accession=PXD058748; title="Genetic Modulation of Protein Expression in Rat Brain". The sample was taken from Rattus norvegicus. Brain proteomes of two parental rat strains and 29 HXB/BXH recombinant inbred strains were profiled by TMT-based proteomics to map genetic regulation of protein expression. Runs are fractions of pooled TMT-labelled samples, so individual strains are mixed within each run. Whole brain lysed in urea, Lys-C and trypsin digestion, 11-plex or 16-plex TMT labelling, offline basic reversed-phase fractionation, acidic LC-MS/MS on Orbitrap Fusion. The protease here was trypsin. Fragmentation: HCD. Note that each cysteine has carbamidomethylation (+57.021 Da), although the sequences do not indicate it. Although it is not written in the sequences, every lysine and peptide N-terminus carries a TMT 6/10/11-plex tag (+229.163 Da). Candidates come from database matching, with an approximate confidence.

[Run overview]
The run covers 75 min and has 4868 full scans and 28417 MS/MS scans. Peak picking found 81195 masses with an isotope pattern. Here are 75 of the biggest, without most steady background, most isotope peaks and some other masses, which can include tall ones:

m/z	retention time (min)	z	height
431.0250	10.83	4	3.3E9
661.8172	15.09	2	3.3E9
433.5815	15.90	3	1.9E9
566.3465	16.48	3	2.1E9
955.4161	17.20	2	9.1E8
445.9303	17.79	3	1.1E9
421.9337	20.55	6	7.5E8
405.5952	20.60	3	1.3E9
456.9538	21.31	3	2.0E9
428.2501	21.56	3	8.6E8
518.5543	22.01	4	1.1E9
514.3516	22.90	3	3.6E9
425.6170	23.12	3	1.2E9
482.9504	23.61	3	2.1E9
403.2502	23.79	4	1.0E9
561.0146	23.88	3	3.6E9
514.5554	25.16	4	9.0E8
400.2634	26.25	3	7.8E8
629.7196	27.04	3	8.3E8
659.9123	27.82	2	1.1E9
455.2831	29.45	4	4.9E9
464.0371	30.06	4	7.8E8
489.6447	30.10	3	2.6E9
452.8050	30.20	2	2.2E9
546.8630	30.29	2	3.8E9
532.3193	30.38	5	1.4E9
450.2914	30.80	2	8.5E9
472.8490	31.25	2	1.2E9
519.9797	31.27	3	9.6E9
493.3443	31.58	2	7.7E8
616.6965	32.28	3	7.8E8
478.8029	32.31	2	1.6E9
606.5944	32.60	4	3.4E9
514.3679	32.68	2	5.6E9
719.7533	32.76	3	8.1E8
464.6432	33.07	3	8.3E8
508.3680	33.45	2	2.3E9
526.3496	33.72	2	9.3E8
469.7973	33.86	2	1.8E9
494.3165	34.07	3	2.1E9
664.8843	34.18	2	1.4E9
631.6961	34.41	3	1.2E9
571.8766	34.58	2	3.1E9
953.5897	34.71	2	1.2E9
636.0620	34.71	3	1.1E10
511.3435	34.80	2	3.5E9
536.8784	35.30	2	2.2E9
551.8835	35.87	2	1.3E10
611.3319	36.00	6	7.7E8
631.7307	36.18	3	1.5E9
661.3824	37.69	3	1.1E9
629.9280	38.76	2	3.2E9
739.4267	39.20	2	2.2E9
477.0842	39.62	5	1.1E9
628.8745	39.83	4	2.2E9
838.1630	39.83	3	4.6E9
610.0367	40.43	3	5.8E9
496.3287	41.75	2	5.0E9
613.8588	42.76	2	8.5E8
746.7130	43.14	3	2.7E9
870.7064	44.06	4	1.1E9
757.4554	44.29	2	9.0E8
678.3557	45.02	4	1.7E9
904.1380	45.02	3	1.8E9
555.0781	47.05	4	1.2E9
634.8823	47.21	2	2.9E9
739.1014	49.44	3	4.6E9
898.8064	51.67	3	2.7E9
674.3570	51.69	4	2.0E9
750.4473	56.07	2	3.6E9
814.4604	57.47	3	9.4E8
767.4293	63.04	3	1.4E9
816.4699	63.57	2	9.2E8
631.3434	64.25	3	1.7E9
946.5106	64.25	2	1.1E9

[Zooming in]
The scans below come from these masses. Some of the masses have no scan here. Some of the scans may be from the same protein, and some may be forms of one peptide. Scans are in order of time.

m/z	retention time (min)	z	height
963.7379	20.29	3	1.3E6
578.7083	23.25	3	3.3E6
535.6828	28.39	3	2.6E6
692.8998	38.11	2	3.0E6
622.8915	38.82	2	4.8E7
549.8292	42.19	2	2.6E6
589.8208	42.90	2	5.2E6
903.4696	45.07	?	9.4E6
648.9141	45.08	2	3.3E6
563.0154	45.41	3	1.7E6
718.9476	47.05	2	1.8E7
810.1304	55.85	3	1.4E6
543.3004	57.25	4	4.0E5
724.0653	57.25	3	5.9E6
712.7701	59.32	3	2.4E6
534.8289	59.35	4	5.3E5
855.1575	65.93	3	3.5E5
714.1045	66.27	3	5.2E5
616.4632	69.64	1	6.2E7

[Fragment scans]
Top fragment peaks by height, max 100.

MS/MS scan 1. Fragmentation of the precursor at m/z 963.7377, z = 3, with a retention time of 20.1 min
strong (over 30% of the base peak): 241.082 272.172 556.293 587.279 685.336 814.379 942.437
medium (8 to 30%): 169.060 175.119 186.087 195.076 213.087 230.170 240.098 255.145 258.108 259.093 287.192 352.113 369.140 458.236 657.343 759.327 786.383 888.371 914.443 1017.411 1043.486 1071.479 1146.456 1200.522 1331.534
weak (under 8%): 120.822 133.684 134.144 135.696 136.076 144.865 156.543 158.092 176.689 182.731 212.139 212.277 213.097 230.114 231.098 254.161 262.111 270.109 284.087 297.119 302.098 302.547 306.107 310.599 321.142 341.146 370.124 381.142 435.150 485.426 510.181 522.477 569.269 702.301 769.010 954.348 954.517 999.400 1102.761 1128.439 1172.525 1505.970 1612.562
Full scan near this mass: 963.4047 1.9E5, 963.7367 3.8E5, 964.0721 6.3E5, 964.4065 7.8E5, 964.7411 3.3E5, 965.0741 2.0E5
What each peak is: y(1) +R at 175.119, y(2) +P at 272.172, y(4) +GE at 458.236, y(5) +E at 587.279, y(6) +D at 702.301, y(7) +G at 759.327, y(8) +E at 888.371, y(9) +E at 1017.411, y(10) +E at 1146.456, y(12) +GQ at 1331.534, b(1) +G at 287.192, b(4) +PGD at 556.293, b(5) +E at 685.336, b(6) +E at 814.379, b(7) +Q at 942.437, b(8) +E at 1071.479, b(9) +E at 1200.522, y(1)-NH3 at 158.092, y(2)-H2O at 254.161, y(2)-NH3 at 255.145, y(5)-H2O at 569.269, y(9)-H2O at 999.400, y(10)-H2O at 1128.439, a(5) at 657.343, a(6) at 786.383, a(7) at 914.443, a(8) at 1043.486, a(9) at 1172.525, internal-QG at 186.087, internal-ET-H2O at 213.087, internal-TQ at 230.114, internal-ET at 231.098, internal-EQ-H2O at 240.098, internal-EE-H2O at 241.082, internal-EQ at 258.108, internal-EE at 259.093, internal-PGD at 270.109, internal-GDE-H2O at 284.087, internal-GDE at 302.098, intact tag at 230.170
Likeliest peptide: GPGDEEQEEETQGQEEEGDEGEPR 99%
Source protein: E3 ubiquitin-protein ligase RNF167 (Rnf167, Q5XIL0)

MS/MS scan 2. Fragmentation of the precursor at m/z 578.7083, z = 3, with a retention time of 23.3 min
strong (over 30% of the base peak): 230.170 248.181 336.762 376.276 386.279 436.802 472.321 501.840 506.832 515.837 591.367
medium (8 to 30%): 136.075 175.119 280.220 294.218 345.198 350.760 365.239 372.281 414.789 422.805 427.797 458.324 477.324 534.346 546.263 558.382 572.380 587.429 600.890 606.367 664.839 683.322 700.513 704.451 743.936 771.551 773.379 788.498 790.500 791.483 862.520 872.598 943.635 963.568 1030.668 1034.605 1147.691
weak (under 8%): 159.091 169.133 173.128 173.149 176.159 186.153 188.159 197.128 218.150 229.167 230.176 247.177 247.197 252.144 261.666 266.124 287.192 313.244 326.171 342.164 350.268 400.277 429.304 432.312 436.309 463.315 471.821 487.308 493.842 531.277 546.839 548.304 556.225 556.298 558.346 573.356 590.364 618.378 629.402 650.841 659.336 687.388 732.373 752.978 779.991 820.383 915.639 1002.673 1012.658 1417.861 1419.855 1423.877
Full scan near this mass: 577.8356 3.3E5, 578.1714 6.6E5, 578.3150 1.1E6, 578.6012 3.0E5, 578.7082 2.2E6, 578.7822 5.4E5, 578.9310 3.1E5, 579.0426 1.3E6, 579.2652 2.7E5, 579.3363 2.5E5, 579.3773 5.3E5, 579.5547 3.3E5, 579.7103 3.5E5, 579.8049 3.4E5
What each peak is: y(1) +K at 376.276, y(2) +T at 477.324, y(3) +G at 534.346, y(4) +G at 591.367, y(5) +I at 704.451, y(6) +S at 791.483, y(7) +A at 862.520, y(8) +T at 963.568, y(9) +A at 1034.605, y(10) +I at 1147.691, b(1) +K at 587.429, b(1)++ at 294.218, b(2) +I at 700.513, b(2)++ at 350.760, b(3) +A at 771.551, b(3)++ at 386.279, b(4) +T at 872.598, b(4)++ at 436.802, b(5) +A at 943.635, b(5)++ at 472.321, b(6) +S at 1030.668, b(6)++ at 515.837, b(7)++ +I at 572.380, b(8)++ +G at 600.890, b(9)++ +G at 629.402, y(4)-H2O at 573.356, b(4)-H2O++ at 427.797, b(5)-H2O++ at 463.315, b(6)-H2O at 1012.658, b(6)-H2O++ at 506.832, a(5) at 915.639, a(6) at 1002.673, intact tag at 230.170
Likeliest peptide: KIATASIGGTK 99%
Source protein: Vacuolar protein sorting 13 homolog D (Vps13d, A0A8I6GHP9)

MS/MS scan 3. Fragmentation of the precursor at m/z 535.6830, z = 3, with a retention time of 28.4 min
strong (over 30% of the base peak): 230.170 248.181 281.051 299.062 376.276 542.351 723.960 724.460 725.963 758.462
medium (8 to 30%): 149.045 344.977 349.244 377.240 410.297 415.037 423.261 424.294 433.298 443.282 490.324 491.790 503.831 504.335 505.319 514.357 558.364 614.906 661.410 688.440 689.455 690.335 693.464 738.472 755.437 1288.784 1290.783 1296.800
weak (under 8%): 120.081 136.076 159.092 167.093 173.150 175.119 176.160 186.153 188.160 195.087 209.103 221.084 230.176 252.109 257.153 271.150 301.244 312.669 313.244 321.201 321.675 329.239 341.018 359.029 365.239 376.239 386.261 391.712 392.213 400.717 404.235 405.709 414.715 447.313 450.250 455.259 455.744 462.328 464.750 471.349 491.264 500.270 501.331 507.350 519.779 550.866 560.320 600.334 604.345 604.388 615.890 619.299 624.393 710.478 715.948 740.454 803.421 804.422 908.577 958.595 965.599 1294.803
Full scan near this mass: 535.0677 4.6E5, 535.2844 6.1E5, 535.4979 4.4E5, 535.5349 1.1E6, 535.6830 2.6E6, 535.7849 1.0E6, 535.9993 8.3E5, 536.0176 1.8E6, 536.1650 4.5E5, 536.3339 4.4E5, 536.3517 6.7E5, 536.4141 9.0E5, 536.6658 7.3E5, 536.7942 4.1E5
What each peak is: y(1) +K at 376.276, y(2) +E at 505.319, y(3) +V at 604.388, y(4) +G at 661.410, y(5) +P at 758.462, y(6)++ +K at 558.364, y(7)++ +I at 614.906, b(1) +F at 377.240, b(2) +I at 490.324, b(3)++ +K at 424.294, b(5)++ +PG at 501.331, b(6)++ +V at 550.866, y(5)-H2O at 740.454, b(6)-NH3++ at 542.351, a(1) at 349.244, a(2) at 462.328, imm F at 120.081, intact tag at 230.170
Likeliest peptide: FIKPGVEK 99%
Source protein: Transcription elongation factor, mitochondrial (Tefm, Q4KM51)

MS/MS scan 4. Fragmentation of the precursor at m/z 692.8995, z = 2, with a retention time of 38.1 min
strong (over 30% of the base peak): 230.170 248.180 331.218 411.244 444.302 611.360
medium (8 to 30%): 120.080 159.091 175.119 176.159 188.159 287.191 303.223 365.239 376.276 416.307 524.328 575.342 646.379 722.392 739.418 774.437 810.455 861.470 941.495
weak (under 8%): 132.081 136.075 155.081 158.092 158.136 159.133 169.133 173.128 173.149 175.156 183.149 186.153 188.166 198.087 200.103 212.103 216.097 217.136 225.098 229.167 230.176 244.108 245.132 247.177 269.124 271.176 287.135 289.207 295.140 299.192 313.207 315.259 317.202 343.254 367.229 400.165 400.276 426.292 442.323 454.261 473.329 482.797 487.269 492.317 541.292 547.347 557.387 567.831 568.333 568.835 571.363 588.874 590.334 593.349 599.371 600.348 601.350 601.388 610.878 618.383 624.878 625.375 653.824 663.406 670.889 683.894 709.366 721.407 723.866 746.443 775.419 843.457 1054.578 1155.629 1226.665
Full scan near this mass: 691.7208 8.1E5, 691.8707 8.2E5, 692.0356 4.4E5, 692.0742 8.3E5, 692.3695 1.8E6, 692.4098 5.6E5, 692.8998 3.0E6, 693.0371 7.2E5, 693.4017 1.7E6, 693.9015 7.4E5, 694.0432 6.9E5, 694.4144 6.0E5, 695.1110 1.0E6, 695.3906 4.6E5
What each peak is: y(1) +R at 175.119, y(2) +R at 331.218, y(4) +FP at 575.342, y(5) +A at 646.379, y(6) +E at 775.419, b(2) +VP at 426.292, b(5) +PSE at 739.418, b(6) +A at 810.455, b(8) +FP at 1054.578, y(1)-NH3 at 158.092, y(2)-H2O at 313.207, y(3)-NH3 at 411.244, y(8)-H2O at 941.495, b(5)-H2O at 721.407, parent-H2O++ at 683.894, imm F at 120.080, intact tag at 230.170
Likeliest peptide: VPPSEAFPRR 70%; or another sequence or form 30%
Source protein: Cullin-1 (Cul1, A0A8I5Y0H0), if the peptide is right

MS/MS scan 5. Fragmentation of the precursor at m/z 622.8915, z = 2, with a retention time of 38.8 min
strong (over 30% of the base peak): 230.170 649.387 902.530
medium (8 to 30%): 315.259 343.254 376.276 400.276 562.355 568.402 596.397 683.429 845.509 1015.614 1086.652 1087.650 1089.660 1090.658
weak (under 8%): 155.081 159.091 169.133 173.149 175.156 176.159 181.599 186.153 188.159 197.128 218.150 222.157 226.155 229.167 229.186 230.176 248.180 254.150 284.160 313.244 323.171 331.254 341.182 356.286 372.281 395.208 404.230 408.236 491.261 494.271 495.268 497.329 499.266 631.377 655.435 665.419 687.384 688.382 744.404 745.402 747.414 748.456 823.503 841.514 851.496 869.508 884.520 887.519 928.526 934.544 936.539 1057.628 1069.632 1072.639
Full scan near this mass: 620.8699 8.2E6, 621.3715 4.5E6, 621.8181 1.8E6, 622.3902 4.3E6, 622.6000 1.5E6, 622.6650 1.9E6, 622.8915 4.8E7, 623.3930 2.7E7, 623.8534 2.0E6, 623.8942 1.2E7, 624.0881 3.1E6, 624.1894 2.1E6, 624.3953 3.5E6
What each peak is: y(1) +K at 376.276, y(2) +W at 562.355, y(3) +S at 649.387, y(4) +V at 748.456, y(5) +P at 845.509, y(6) +G at 902.530, b(1) +L at 343.254, b(2) +G at 400.276, b(3) +P at 497.329, b(4) +V at 596.397, b(5) +S at 683.429, b(6) +W at 869.508, y(3)-H2O at 631.377, y(6)-H2O at 884.520, b(5)-H2O at 665.419, b(6)-H2O at 851.496, a(1) at 315.259, a(2) at 372.281, a(4) at 568.402, a(5) at 655.435, a(6) at 841.514, internal-GP at 155.081, internal-PV-CO at 169.133, internal-PV at 197.128, internal-GPV at 254.150, internal-PVS at 284.160, internal-GPVS at 341.182, imm W at 159.091, intact tag at 230.170
Likeliest peptide: LGPVSWK 99%
Source protein: Similar to SCO cytochrome oxidase deficient homolog 1 (Yeast) (Predicted) (Sco1, A6HFH6)

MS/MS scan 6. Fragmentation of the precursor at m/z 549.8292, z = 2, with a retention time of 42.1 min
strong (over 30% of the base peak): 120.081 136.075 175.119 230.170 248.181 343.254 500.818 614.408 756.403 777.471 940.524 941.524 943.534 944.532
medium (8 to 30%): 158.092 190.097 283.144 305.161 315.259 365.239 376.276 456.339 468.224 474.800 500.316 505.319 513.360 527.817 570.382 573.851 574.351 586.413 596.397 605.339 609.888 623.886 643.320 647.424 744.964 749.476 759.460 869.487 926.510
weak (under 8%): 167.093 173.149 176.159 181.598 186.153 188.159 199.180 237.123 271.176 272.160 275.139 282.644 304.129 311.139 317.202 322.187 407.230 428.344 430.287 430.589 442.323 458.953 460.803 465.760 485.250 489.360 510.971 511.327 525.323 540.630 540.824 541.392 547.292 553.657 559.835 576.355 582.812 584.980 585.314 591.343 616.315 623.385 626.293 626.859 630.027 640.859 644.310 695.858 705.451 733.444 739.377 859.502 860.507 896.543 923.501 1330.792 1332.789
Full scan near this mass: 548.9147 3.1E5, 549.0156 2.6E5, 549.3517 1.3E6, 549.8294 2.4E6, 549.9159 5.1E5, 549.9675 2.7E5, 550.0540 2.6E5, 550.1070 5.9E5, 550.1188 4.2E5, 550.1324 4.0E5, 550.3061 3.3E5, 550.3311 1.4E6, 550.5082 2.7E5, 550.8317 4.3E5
What each peak is: y(1) +R at 175.119, y(2) +F at 322.187, y(3) +Y at 485.250, y(5) +GT at 643.320, y(6) +L at 756.403, b(1) +L at 343.254, b(2) +L at 456.339, b(3) +G at 513.360, b(4) +T at 614.408, b(5) +Y at 777.471, y(1)-NH3 at 158.092, y(2)-NH3 at 305.161, y(3)-NH3 at 468.224, y(5)-NH3 at 626.293, y(6)-NH3 at 739.377, b(4)-H2O at 596.397, b(5)-H2O at 759.460, a(1) at 315.259, a(2) at 428.344, a(4) at 586.413, a(5) at 749.476, parent-H2O++ at 540.824, internal-LGT at 272.160, imm F at 120.081, imm Y at 136.075, intact tag at 230.170
Likeliest peptide: LLGTYFR 99%
Source protein: Dedicator of cytokinesis 9 (Dock9, F1LSM8)

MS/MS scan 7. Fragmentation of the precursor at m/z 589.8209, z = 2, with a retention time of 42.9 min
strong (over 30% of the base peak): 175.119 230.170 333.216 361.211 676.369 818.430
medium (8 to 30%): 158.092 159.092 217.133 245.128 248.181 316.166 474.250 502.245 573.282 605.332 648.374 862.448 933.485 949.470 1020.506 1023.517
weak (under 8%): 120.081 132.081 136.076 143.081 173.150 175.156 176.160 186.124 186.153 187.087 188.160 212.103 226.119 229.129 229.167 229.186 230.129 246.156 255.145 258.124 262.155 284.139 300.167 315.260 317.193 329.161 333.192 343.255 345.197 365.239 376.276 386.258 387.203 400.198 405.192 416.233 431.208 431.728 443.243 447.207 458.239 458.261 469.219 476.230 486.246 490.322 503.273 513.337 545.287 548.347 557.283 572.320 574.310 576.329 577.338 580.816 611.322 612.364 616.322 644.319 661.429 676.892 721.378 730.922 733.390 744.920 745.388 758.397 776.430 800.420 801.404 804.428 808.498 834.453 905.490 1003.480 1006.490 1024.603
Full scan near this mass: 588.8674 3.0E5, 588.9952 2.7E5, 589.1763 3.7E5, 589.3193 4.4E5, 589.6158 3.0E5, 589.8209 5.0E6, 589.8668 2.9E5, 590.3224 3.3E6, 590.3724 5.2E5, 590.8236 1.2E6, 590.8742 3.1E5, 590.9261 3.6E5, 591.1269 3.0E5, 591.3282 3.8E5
What each peak is: y(1) +R at 175.119, y(2) +A at 246.156, y(3) +A at 317.193, y(4) +W at 503.273, y(5) +A at 574.310, y(6) +F at 721.378, y(7) +P at 818.430, b(1) +M at 361.211, b(2) +P at 458.261, b(3) +F at 605.332, b(4) +A at 676.369, b(5) +W at 862.448, b(6) +A at 933.485, y(1)-NH3 at 158.092, y(2)-NH3 at 229.129, y(3)-NH3 at 300.167, y(4)-NH3 at 486.246, y(5)-NH3 at 557.283, y(7)-NH3 at 801.404, a(1) at 333.216, a(3) at 577.338, a(4) at 648.374, a(5) at 834.453, a(6) at 905.490, parent-H2O++ at 580.816, internal-AA at 143.081, internal-PF-CO at 217.133, internal-AW-CO at 230.129, internal-PF at 245.128, internal-AW at 258.124, internal-PFA at 316.166, internal-AWA at 329.161, internal-AWAA at 400.198, internal-FAW at 405.192, internal-FAWA at 476.230, internal-PFAW at 502.245, internal-PFAWA at 573.282, internal-PFAWAA at 644.319, imm F at 120.081, imm W at 159.092, intact tag at 230.170
Likeliest peptide: MPFAWAAR 99%
Source protein: Dedicator of cytokinesis 9 (Dock9, F1LSM8)

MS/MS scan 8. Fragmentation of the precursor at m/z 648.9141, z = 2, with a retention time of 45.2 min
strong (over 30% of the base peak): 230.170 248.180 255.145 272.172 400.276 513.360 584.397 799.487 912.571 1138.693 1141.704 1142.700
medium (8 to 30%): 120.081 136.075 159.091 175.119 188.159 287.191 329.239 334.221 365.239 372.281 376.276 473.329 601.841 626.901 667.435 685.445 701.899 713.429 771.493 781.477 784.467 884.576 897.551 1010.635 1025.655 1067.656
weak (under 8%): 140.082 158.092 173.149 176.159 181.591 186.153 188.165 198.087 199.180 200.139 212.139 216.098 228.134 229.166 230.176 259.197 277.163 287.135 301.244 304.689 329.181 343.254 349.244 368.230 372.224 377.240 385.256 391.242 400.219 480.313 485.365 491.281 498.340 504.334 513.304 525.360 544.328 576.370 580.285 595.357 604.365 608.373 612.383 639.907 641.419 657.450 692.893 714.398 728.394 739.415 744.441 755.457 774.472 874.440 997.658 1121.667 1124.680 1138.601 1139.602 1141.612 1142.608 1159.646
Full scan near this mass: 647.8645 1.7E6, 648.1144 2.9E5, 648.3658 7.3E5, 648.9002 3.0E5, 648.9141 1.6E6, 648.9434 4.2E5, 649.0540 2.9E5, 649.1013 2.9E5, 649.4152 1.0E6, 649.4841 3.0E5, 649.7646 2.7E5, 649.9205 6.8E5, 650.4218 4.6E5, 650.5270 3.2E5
What each peak is: y(1) +R at 175.119, y(2) +P at 272.172, y(3) +L at 385.256, y(4) +L at 498.340, y(5) +N at 612.383, y(6) +T at 713.429, y(7) +A at 784.467, y(8) +L at 897.551, y(9) +L at 1010.635, b(1) +G at 287.191, b(2) +L at 400.276, b(3) +L at 513.360, b(4) +A at 584.397, b(5) +T at 685.445, b(6) +N at 799.487, b(7) +L at 912.571, b(8) +L at 1025.655, y(1)-NH3 at 158.092, y(2)-NH3 at 255.145, y(3)-NH3 at 368.230, y(5)-NH3 at 595.357, b(5)-H2O at 667.435, b(6)-H2O at 781.477, a(1) at 259.197, a(2) at 372.281, a(3) at 485.365, a(5) at 657.450, a(6) at 771.493, a(7) at 884.576, a(8) at 997.658, parent-H2O++ at 639.907, internal-TN-H2O at 198.087, internal-NL-CO at 200.139, internal-TN at 216.098, internal-NL at 228.134, internal-ATN at 287.135, internal-TNL at 329.181, internal-LATN at 400.219, intact tag at 230.170
Likeliest peptide: GLLATNLLPR 99%
Source protein: RNA polymerase II-associated protein 1 (Rpap1, Q3T1I9)

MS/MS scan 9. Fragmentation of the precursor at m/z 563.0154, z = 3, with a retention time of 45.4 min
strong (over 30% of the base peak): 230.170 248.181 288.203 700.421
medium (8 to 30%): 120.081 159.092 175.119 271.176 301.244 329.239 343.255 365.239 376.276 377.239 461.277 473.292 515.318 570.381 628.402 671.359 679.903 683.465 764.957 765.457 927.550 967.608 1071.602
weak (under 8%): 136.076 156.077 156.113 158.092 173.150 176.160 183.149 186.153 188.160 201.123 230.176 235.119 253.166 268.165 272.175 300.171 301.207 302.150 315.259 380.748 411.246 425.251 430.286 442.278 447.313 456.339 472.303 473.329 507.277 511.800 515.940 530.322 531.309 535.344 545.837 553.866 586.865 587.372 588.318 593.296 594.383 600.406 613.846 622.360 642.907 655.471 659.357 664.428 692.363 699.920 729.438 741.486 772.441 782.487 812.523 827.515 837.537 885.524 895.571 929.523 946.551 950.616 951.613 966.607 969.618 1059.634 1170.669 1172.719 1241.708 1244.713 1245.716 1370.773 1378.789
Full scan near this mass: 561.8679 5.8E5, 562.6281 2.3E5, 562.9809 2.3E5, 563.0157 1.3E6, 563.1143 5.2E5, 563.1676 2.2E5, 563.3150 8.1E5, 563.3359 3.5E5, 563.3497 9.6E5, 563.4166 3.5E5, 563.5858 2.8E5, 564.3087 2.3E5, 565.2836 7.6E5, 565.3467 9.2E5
What each peak is: y(1) +R at 175.119, y(2) +L at 288.203, y(4)++ +KD at 380.748, y(6) +AD at 946.551, y(7) +L at 1059.634, y(7)++ at 530.322, y(8) +L at 1172.719, y(8)++ at 586.865, y(9)++ +W at 679.903, b(1) +V at 329.239, b(2) +W at 515.318, b(3) +L at 628.402, b(4) +L at 741.486, b(5) +A at 812.523, b(6) +D at 927.550, b(7)++ +K at 642.907, b(8)++ +D at 700.421, y(1)-NH3 at 158.092, y(2)-NH3 at 271.176, y(6)-NH3 at 929.523, a(1) at 301.244, a(3) at 600.406, internal-WL-CO at 272.175, internal-WL at 300.171, internal-DK at 473.292, internal-DKD at 588.318, internal-ADKD at 659.357, imm W at 159.092, intact tag at 230.170
Likeliest peptide: VWLLADKDLR 99%
Source protein: RNA polymerase II-associated protein 1 (Rpap1, Q3T1I9)

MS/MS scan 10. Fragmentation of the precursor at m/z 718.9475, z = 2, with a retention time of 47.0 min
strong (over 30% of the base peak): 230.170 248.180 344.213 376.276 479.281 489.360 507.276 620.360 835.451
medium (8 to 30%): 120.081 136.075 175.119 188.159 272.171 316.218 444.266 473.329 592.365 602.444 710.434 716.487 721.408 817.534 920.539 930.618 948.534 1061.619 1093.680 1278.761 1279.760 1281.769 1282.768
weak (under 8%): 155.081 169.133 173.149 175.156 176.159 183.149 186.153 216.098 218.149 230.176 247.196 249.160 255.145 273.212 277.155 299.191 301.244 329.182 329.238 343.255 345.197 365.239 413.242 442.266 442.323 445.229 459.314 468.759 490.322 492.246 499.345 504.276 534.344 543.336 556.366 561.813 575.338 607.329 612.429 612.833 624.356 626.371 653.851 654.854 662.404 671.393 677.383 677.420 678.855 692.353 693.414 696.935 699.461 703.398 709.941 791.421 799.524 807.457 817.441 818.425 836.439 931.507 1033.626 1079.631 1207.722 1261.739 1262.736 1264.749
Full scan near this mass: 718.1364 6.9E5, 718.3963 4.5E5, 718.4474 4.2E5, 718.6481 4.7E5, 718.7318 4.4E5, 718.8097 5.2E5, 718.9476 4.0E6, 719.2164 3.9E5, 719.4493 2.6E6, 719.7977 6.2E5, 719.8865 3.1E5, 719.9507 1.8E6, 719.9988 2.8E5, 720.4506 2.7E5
What each peak is: y(1) +K at 376.276, y(2) +L at 489.360, y(3) +L at 602.444, y(4) +N at 716.487, y(5) +T at 817.534, y(6) +L at 930.618, y(7) +Y at 1093.680, b(1) +N at 344.213, b(2) +Y at 507.276, b(3) +L at 620.360, b(4) +T at 721.408, b(5) +N at 835.451, b(6) +L at 948.534, b(7) +L at 1061.619, y(4)-NH3 at 699.461, y(5)-H2O at 799.524, b(4)-H2O at 703.398, b(5)-H2O at 817.441, b(5)-NH3 at 818.425, b(6)-NH3 at 931.507, a(1) at 316.218, a(2) at 479.281, a(3) at 592.365, a(4) at 693.414, a(5) at 807.457, a(6) at 920.539, a(7) at 1033.626, parent-H2O++ at 709.941, parent-NH3++ at 710.434, internal-TN at 216.098, internal-YL-CO at 249.160, internal-YL at 277.155, internal-LTN at 329.182, internal-LTNL at 442.266, internal-YLTN at 492.246, imm Y at 136.075, intact tag at 230.170
Likeliest peptide: NYLTNLLK 99%
Source protein: Cullin-1 (Cul1, A0A8I5Y0H0)

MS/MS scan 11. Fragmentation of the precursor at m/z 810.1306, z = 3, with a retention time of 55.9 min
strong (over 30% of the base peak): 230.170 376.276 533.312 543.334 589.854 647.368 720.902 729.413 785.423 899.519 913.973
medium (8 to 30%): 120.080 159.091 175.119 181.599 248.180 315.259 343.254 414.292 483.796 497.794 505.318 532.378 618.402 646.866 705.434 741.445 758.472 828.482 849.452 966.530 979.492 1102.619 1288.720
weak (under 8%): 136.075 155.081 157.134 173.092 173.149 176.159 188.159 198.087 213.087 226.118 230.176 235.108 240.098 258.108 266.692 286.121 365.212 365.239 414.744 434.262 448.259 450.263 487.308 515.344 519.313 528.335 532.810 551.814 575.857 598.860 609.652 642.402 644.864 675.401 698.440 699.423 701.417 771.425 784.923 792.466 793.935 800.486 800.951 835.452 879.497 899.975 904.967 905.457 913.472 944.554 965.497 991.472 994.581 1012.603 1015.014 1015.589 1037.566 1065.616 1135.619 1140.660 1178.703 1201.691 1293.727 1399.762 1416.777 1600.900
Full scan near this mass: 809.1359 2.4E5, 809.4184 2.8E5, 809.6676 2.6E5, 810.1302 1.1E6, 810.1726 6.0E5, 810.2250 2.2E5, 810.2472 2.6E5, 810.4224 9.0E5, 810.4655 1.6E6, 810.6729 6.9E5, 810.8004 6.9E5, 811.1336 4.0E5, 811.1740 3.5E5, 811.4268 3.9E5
What each peak is: y(1) +R at 175.119, y(2) +K at 532.378, y(2)++ at 266.692, y(4) +PE at 758.472, y(5) +W at 944.554, y(6) +A at 1015.589, y(7) +S at 1102.619, y(7)++ at 551.814, y(8) +V at 1201.691, y(9) +S at 1288.720, y(9)++ at 644.864, y(10) +Q at 1416.777, y(12) +AI at 1600.900, y(12)++ at 800.951, b(1) +L at 343.254, b(2) +A at 414.292, b(3) +E at 543.334, b(4) +W at 729.413, b(5) +V at 828.482, b(6) +A at 899.519, b(7) +I at 1012.603, b(8) +Q at 1140.660, y(4)-NH3 at 741.445, y(10)-NH3 at 1399.762, a(1) at 315.259, a(3) at 515.344, a(4) at 701.417, a(5) at 800.486, imm W at 159.091, intact tag at 230.170
Likeliest peptide: LAEWVAIQSVSAWPEKR 99%
Source protein: Cytosolic non-specific dipeptidase (Cndp2, Q6Q0N1)

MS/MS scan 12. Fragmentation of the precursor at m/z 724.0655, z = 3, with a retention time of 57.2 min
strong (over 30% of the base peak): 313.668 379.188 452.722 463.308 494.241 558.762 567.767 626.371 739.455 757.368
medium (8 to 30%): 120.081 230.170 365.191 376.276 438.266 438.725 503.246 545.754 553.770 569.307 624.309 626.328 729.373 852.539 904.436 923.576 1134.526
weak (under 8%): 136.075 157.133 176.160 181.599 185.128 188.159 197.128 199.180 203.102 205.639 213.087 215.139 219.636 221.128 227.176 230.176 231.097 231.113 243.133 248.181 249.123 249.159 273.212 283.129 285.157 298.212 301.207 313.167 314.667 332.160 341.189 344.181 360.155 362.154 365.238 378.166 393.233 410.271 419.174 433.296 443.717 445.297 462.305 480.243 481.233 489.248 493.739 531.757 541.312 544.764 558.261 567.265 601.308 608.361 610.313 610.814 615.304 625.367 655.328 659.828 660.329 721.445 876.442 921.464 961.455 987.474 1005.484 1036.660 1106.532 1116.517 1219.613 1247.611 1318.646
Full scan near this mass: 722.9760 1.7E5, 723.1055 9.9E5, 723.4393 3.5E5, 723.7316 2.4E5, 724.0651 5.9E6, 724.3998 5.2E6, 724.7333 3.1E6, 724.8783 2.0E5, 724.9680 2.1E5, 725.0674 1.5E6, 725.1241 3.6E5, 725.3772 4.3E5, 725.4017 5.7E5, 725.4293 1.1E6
What each peak is: y(1) +K at 376.276, y(2) +S at 463.308, y(3) +Y at 626.371, y(4) +L at 739.455, y(5) +I at 852.539, y(6) +A at 923.576, y(7) +L at 1036.660, b(1) +A at 301.207, b(2) +H at 438.266, b(2)++ at 219.636, b(3) +M at 569.307, b(3)++ at 285.157, b(4) +G at 626.328, b(4)++ at 313.668, b(5) +M at 757.368, b(5)++ at 379.188, b(6) +F at 904.436, b(6)++ at 452.722, b(7) +T at 1005.484, b(7)++ at 503.246, b(8) +E at 1134.526, b(8)++ at 567.767, b(9) +L at 1247.611, b(9)++ at 624.309, b(10) +A at 1318.646, b(10)++ at 659.828, y(2)-H2O at 445.297, y(3)-H2O at 608.361, y(4)-H2O at 721.445, y(9)-NH3++ at 625.367, b(6)-H2O++ at 443.717, b(7)-H2O at 987.474, b(7)-H2O++ at 494.241, b(8)-H2O at 1116.517, b(8)-H2O++ at 558.762, b(9)-H2O++ at 615.304, a(1) at 273.212, a(2) at 410.271, a(3) at 541.312, a(5) at 729.373, a(6) at 876.442, a(8) at 1106.532, a(9) at 1219.613, internal-LA-CO at 157.133, internal-LA at 185.128, internal-IL-CO at 199.180, internal-TE-CO at 203.102, internal-TE-H2O at 213.087, internal-EL-CO at 215.139, internal-FT-CO at 221.128, internal-IL at 227.176, internal-TE at 231.097, internal-FT-H2O at 231.113, internal-EL at 243.133, internal-FT at 249.123, internal-LAI at 298.212, internal-TEL at 344.181, internal-FTE-H2O at 360.155, internal-FTE at 378.166, imm F at 120.081, imm Y at 136.075, intact tag at 230.170, b(10)++ M+1 at 660.329
Likeliest peptide: AHMGMFTELAILYSK 99%
Source protein: Clathrin heavy chain 1 (Cltc, P11442)

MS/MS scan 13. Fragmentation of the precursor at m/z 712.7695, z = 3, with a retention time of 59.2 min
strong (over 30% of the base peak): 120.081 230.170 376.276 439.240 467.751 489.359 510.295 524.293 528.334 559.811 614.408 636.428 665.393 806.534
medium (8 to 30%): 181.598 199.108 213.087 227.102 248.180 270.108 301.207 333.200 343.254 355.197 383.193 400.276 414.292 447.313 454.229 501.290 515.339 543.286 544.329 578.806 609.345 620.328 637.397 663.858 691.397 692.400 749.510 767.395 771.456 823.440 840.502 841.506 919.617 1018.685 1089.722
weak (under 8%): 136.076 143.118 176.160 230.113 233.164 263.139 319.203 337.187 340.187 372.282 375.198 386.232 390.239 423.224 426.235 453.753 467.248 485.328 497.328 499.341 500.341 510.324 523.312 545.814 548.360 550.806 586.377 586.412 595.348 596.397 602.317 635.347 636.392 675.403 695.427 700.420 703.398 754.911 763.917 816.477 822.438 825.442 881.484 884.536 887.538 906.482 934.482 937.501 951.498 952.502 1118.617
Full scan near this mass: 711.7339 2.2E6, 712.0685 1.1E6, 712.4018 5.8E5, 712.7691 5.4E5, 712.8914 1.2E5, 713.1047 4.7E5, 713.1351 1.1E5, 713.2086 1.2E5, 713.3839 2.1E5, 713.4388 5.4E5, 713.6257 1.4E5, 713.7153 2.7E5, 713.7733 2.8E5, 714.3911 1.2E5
What each peak is: y(1) +K at 376.276, y(2) +L at 489.359, y(3) +F at 636.428, y(4) +I at 749.510, y(5) +G at 806.534, y(6) +L at 919.617, y(7) +V at 1018.685, y(8) +A at 1089.722, b(1) +A at 301.207, b(2) +V at 400.276, b(3) +Q at 528.334, b(4) +H at 665.393, b(4)++ at 333.200, b(6)++ +PD at 439.240, b(7)++ +G at 467.751, b(8)++ +L at 524.293, b(9) +A at 1118.617, b(9)++ at 559.811, b(10)++ +V at 609.345, b(3)-H2O at 510.324, b(9)-H2O++ at 550.806, a(2) at 372.282, a(3) at 500.341, a(4) at 637.397, internal-PD at 213.087, internal-PDG at 270.108, internal-PDGL at 383.193, internal-PDGLA at 454.229, imm F at 120.081, intact tag at 230.170
Likeliest peptide: AVQHPDGLAVLGIFLK 99%
Source protein: Carbonic anhydrase 2 (Ca2, P27139)

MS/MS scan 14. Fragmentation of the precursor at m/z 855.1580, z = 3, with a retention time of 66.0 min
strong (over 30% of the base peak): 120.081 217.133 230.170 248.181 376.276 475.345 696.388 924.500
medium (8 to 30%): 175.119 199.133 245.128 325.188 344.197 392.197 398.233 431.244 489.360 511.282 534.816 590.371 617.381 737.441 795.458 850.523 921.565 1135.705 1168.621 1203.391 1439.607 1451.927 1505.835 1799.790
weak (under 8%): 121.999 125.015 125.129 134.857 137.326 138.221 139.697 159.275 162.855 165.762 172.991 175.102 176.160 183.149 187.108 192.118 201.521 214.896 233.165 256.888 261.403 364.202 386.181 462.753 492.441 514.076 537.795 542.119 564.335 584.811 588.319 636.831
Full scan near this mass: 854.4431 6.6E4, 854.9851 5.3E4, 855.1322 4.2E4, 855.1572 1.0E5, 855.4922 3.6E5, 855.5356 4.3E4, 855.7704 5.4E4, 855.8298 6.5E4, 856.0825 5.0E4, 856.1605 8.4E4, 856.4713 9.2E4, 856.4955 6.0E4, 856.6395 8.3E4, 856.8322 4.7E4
What each peak is: y(1) +K at 376.276, y(2) +V at 475.345, y(3) +D at 590.371, y(4) +F at 737.441, y(5) +L at 850.523, y(6) +A at 921.565, b(5) at 696.388, b(6) +V at 795.458, b(7) +E at 924.500, b(9) +PF at 1168.621, b(4)-H2O at 564.335, internal-PF-CO at 217.133, internal-PF at 245.128, internal-PFF at 392.197, imm F at 120.081, intact tag at 230.170
Likeliest peptide: GPPTNVEPFFITLALFDVK 99%
Source protein: a variant or close relative of Dedicator of cytokinesis 9 (Dock9, F1LSM8)

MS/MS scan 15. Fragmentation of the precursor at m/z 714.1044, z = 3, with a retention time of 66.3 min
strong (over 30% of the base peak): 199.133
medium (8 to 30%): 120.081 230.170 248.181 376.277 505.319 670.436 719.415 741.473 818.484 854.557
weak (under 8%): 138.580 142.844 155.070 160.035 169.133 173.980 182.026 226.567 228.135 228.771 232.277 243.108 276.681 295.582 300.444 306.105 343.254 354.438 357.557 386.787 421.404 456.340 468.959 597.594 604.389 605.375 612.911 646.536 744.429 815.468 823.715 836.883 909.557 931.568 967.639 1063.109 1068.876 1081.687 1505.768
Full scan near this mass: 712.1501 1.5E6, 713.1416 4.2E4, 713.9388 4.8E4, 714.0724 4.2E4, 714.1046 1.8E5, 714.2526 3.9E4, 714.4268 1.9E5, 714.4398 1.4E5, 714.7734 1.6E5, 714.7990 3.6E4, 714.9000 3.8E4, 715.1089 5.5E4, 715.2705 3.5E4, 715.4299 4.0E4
What each peak is: y(1) +K at 376.277, y(2) +E at 505.319, y(3) +V at 604.389, y(4) +D at 719.415, y(5) +V at 818.484, y(6) +L at 931.568, b(1) +L at 343.254, b(2) +L at 456.340, b(4) +VD at 670.436, b(5) +A at 741.473, b(6) +I at 854.557, b(7) +L at 967.639, b(8) +N at 1081.687, intact tag at 230.170
Likeliest peptide: LLVDAILNQLVDVEK 99%
Source protein: Ufm1-specific protease 2 (Ufsp2, Q5XIB4)

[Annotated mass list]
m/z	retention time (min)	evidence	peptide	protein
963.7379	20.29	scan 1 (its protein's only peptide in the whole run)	GPGDEEQEEETQGQEEEGDEGEPR	Rnf167 (rests on one peptide)
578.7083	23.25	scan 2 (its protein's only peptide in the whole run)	KIATASIGGTK	Vps13d (rests on one peptide)
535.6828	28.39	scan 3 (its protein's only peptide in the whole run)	FIKPGVEK	Tefm (rests on one peptide)
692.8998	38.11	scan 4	VPPSEAFPRR (uncertain)	Cul1, if the peptide is right
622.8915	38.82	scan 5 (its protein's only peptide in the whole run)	LGPVSWK	Sco1 (rests on one peptide)
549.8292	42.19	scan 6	LLGTYFR	Dock9
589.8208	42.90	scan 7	MPFAWAAR	Dock9
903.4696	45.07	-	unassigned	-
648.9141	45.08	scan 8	GLLATNLLPR	Rpap1
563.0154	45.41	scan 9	VWLLADKDLR	Rpap1
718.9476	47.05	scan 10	NYLTNLLK	Cul1
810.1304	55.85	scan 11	LAEWVAIQSVSAWPEKR	Cndp2
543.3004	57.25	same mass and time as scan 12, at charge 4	AHMGMFTELAILYSK	Cltc
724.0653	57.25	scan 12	AHMGMFTELAILYSK	Cltc
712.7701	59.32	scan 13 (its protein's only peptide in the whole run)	AVQHPDGLAVLGIFLK	Ca2 (rests on one peptide)
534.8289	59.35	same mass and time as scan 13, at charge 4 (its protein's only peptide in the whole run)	AVQHPDGLAVLGIFLK	Ca2 (rests on one peptide)
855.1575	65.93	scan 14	GPPTNVEPFFITLALFDVK	a variant or close relative of Dock9
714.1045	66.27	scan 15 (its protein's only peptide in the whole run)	LLVDAILNQLVDVEK	Ufsp2 (rests on one peptide)
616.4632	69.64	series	likely a PEG-type polymer or detergent, in a series 44.026 Da apart in neutral mass	-

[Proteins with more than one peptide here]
- Scans 6, 7 and 14: 3 peptides of Dedicator of cytokinesis 9 (Dock9, F1LSM8) or of its close relatives.
- Scans 8 and 9: 2 peptides of RNA polymerase II-associated protein 1 (Rpap1, Q3T1I9). These scans cover residues 546-555 and 1345-1354 of its 1400 residues.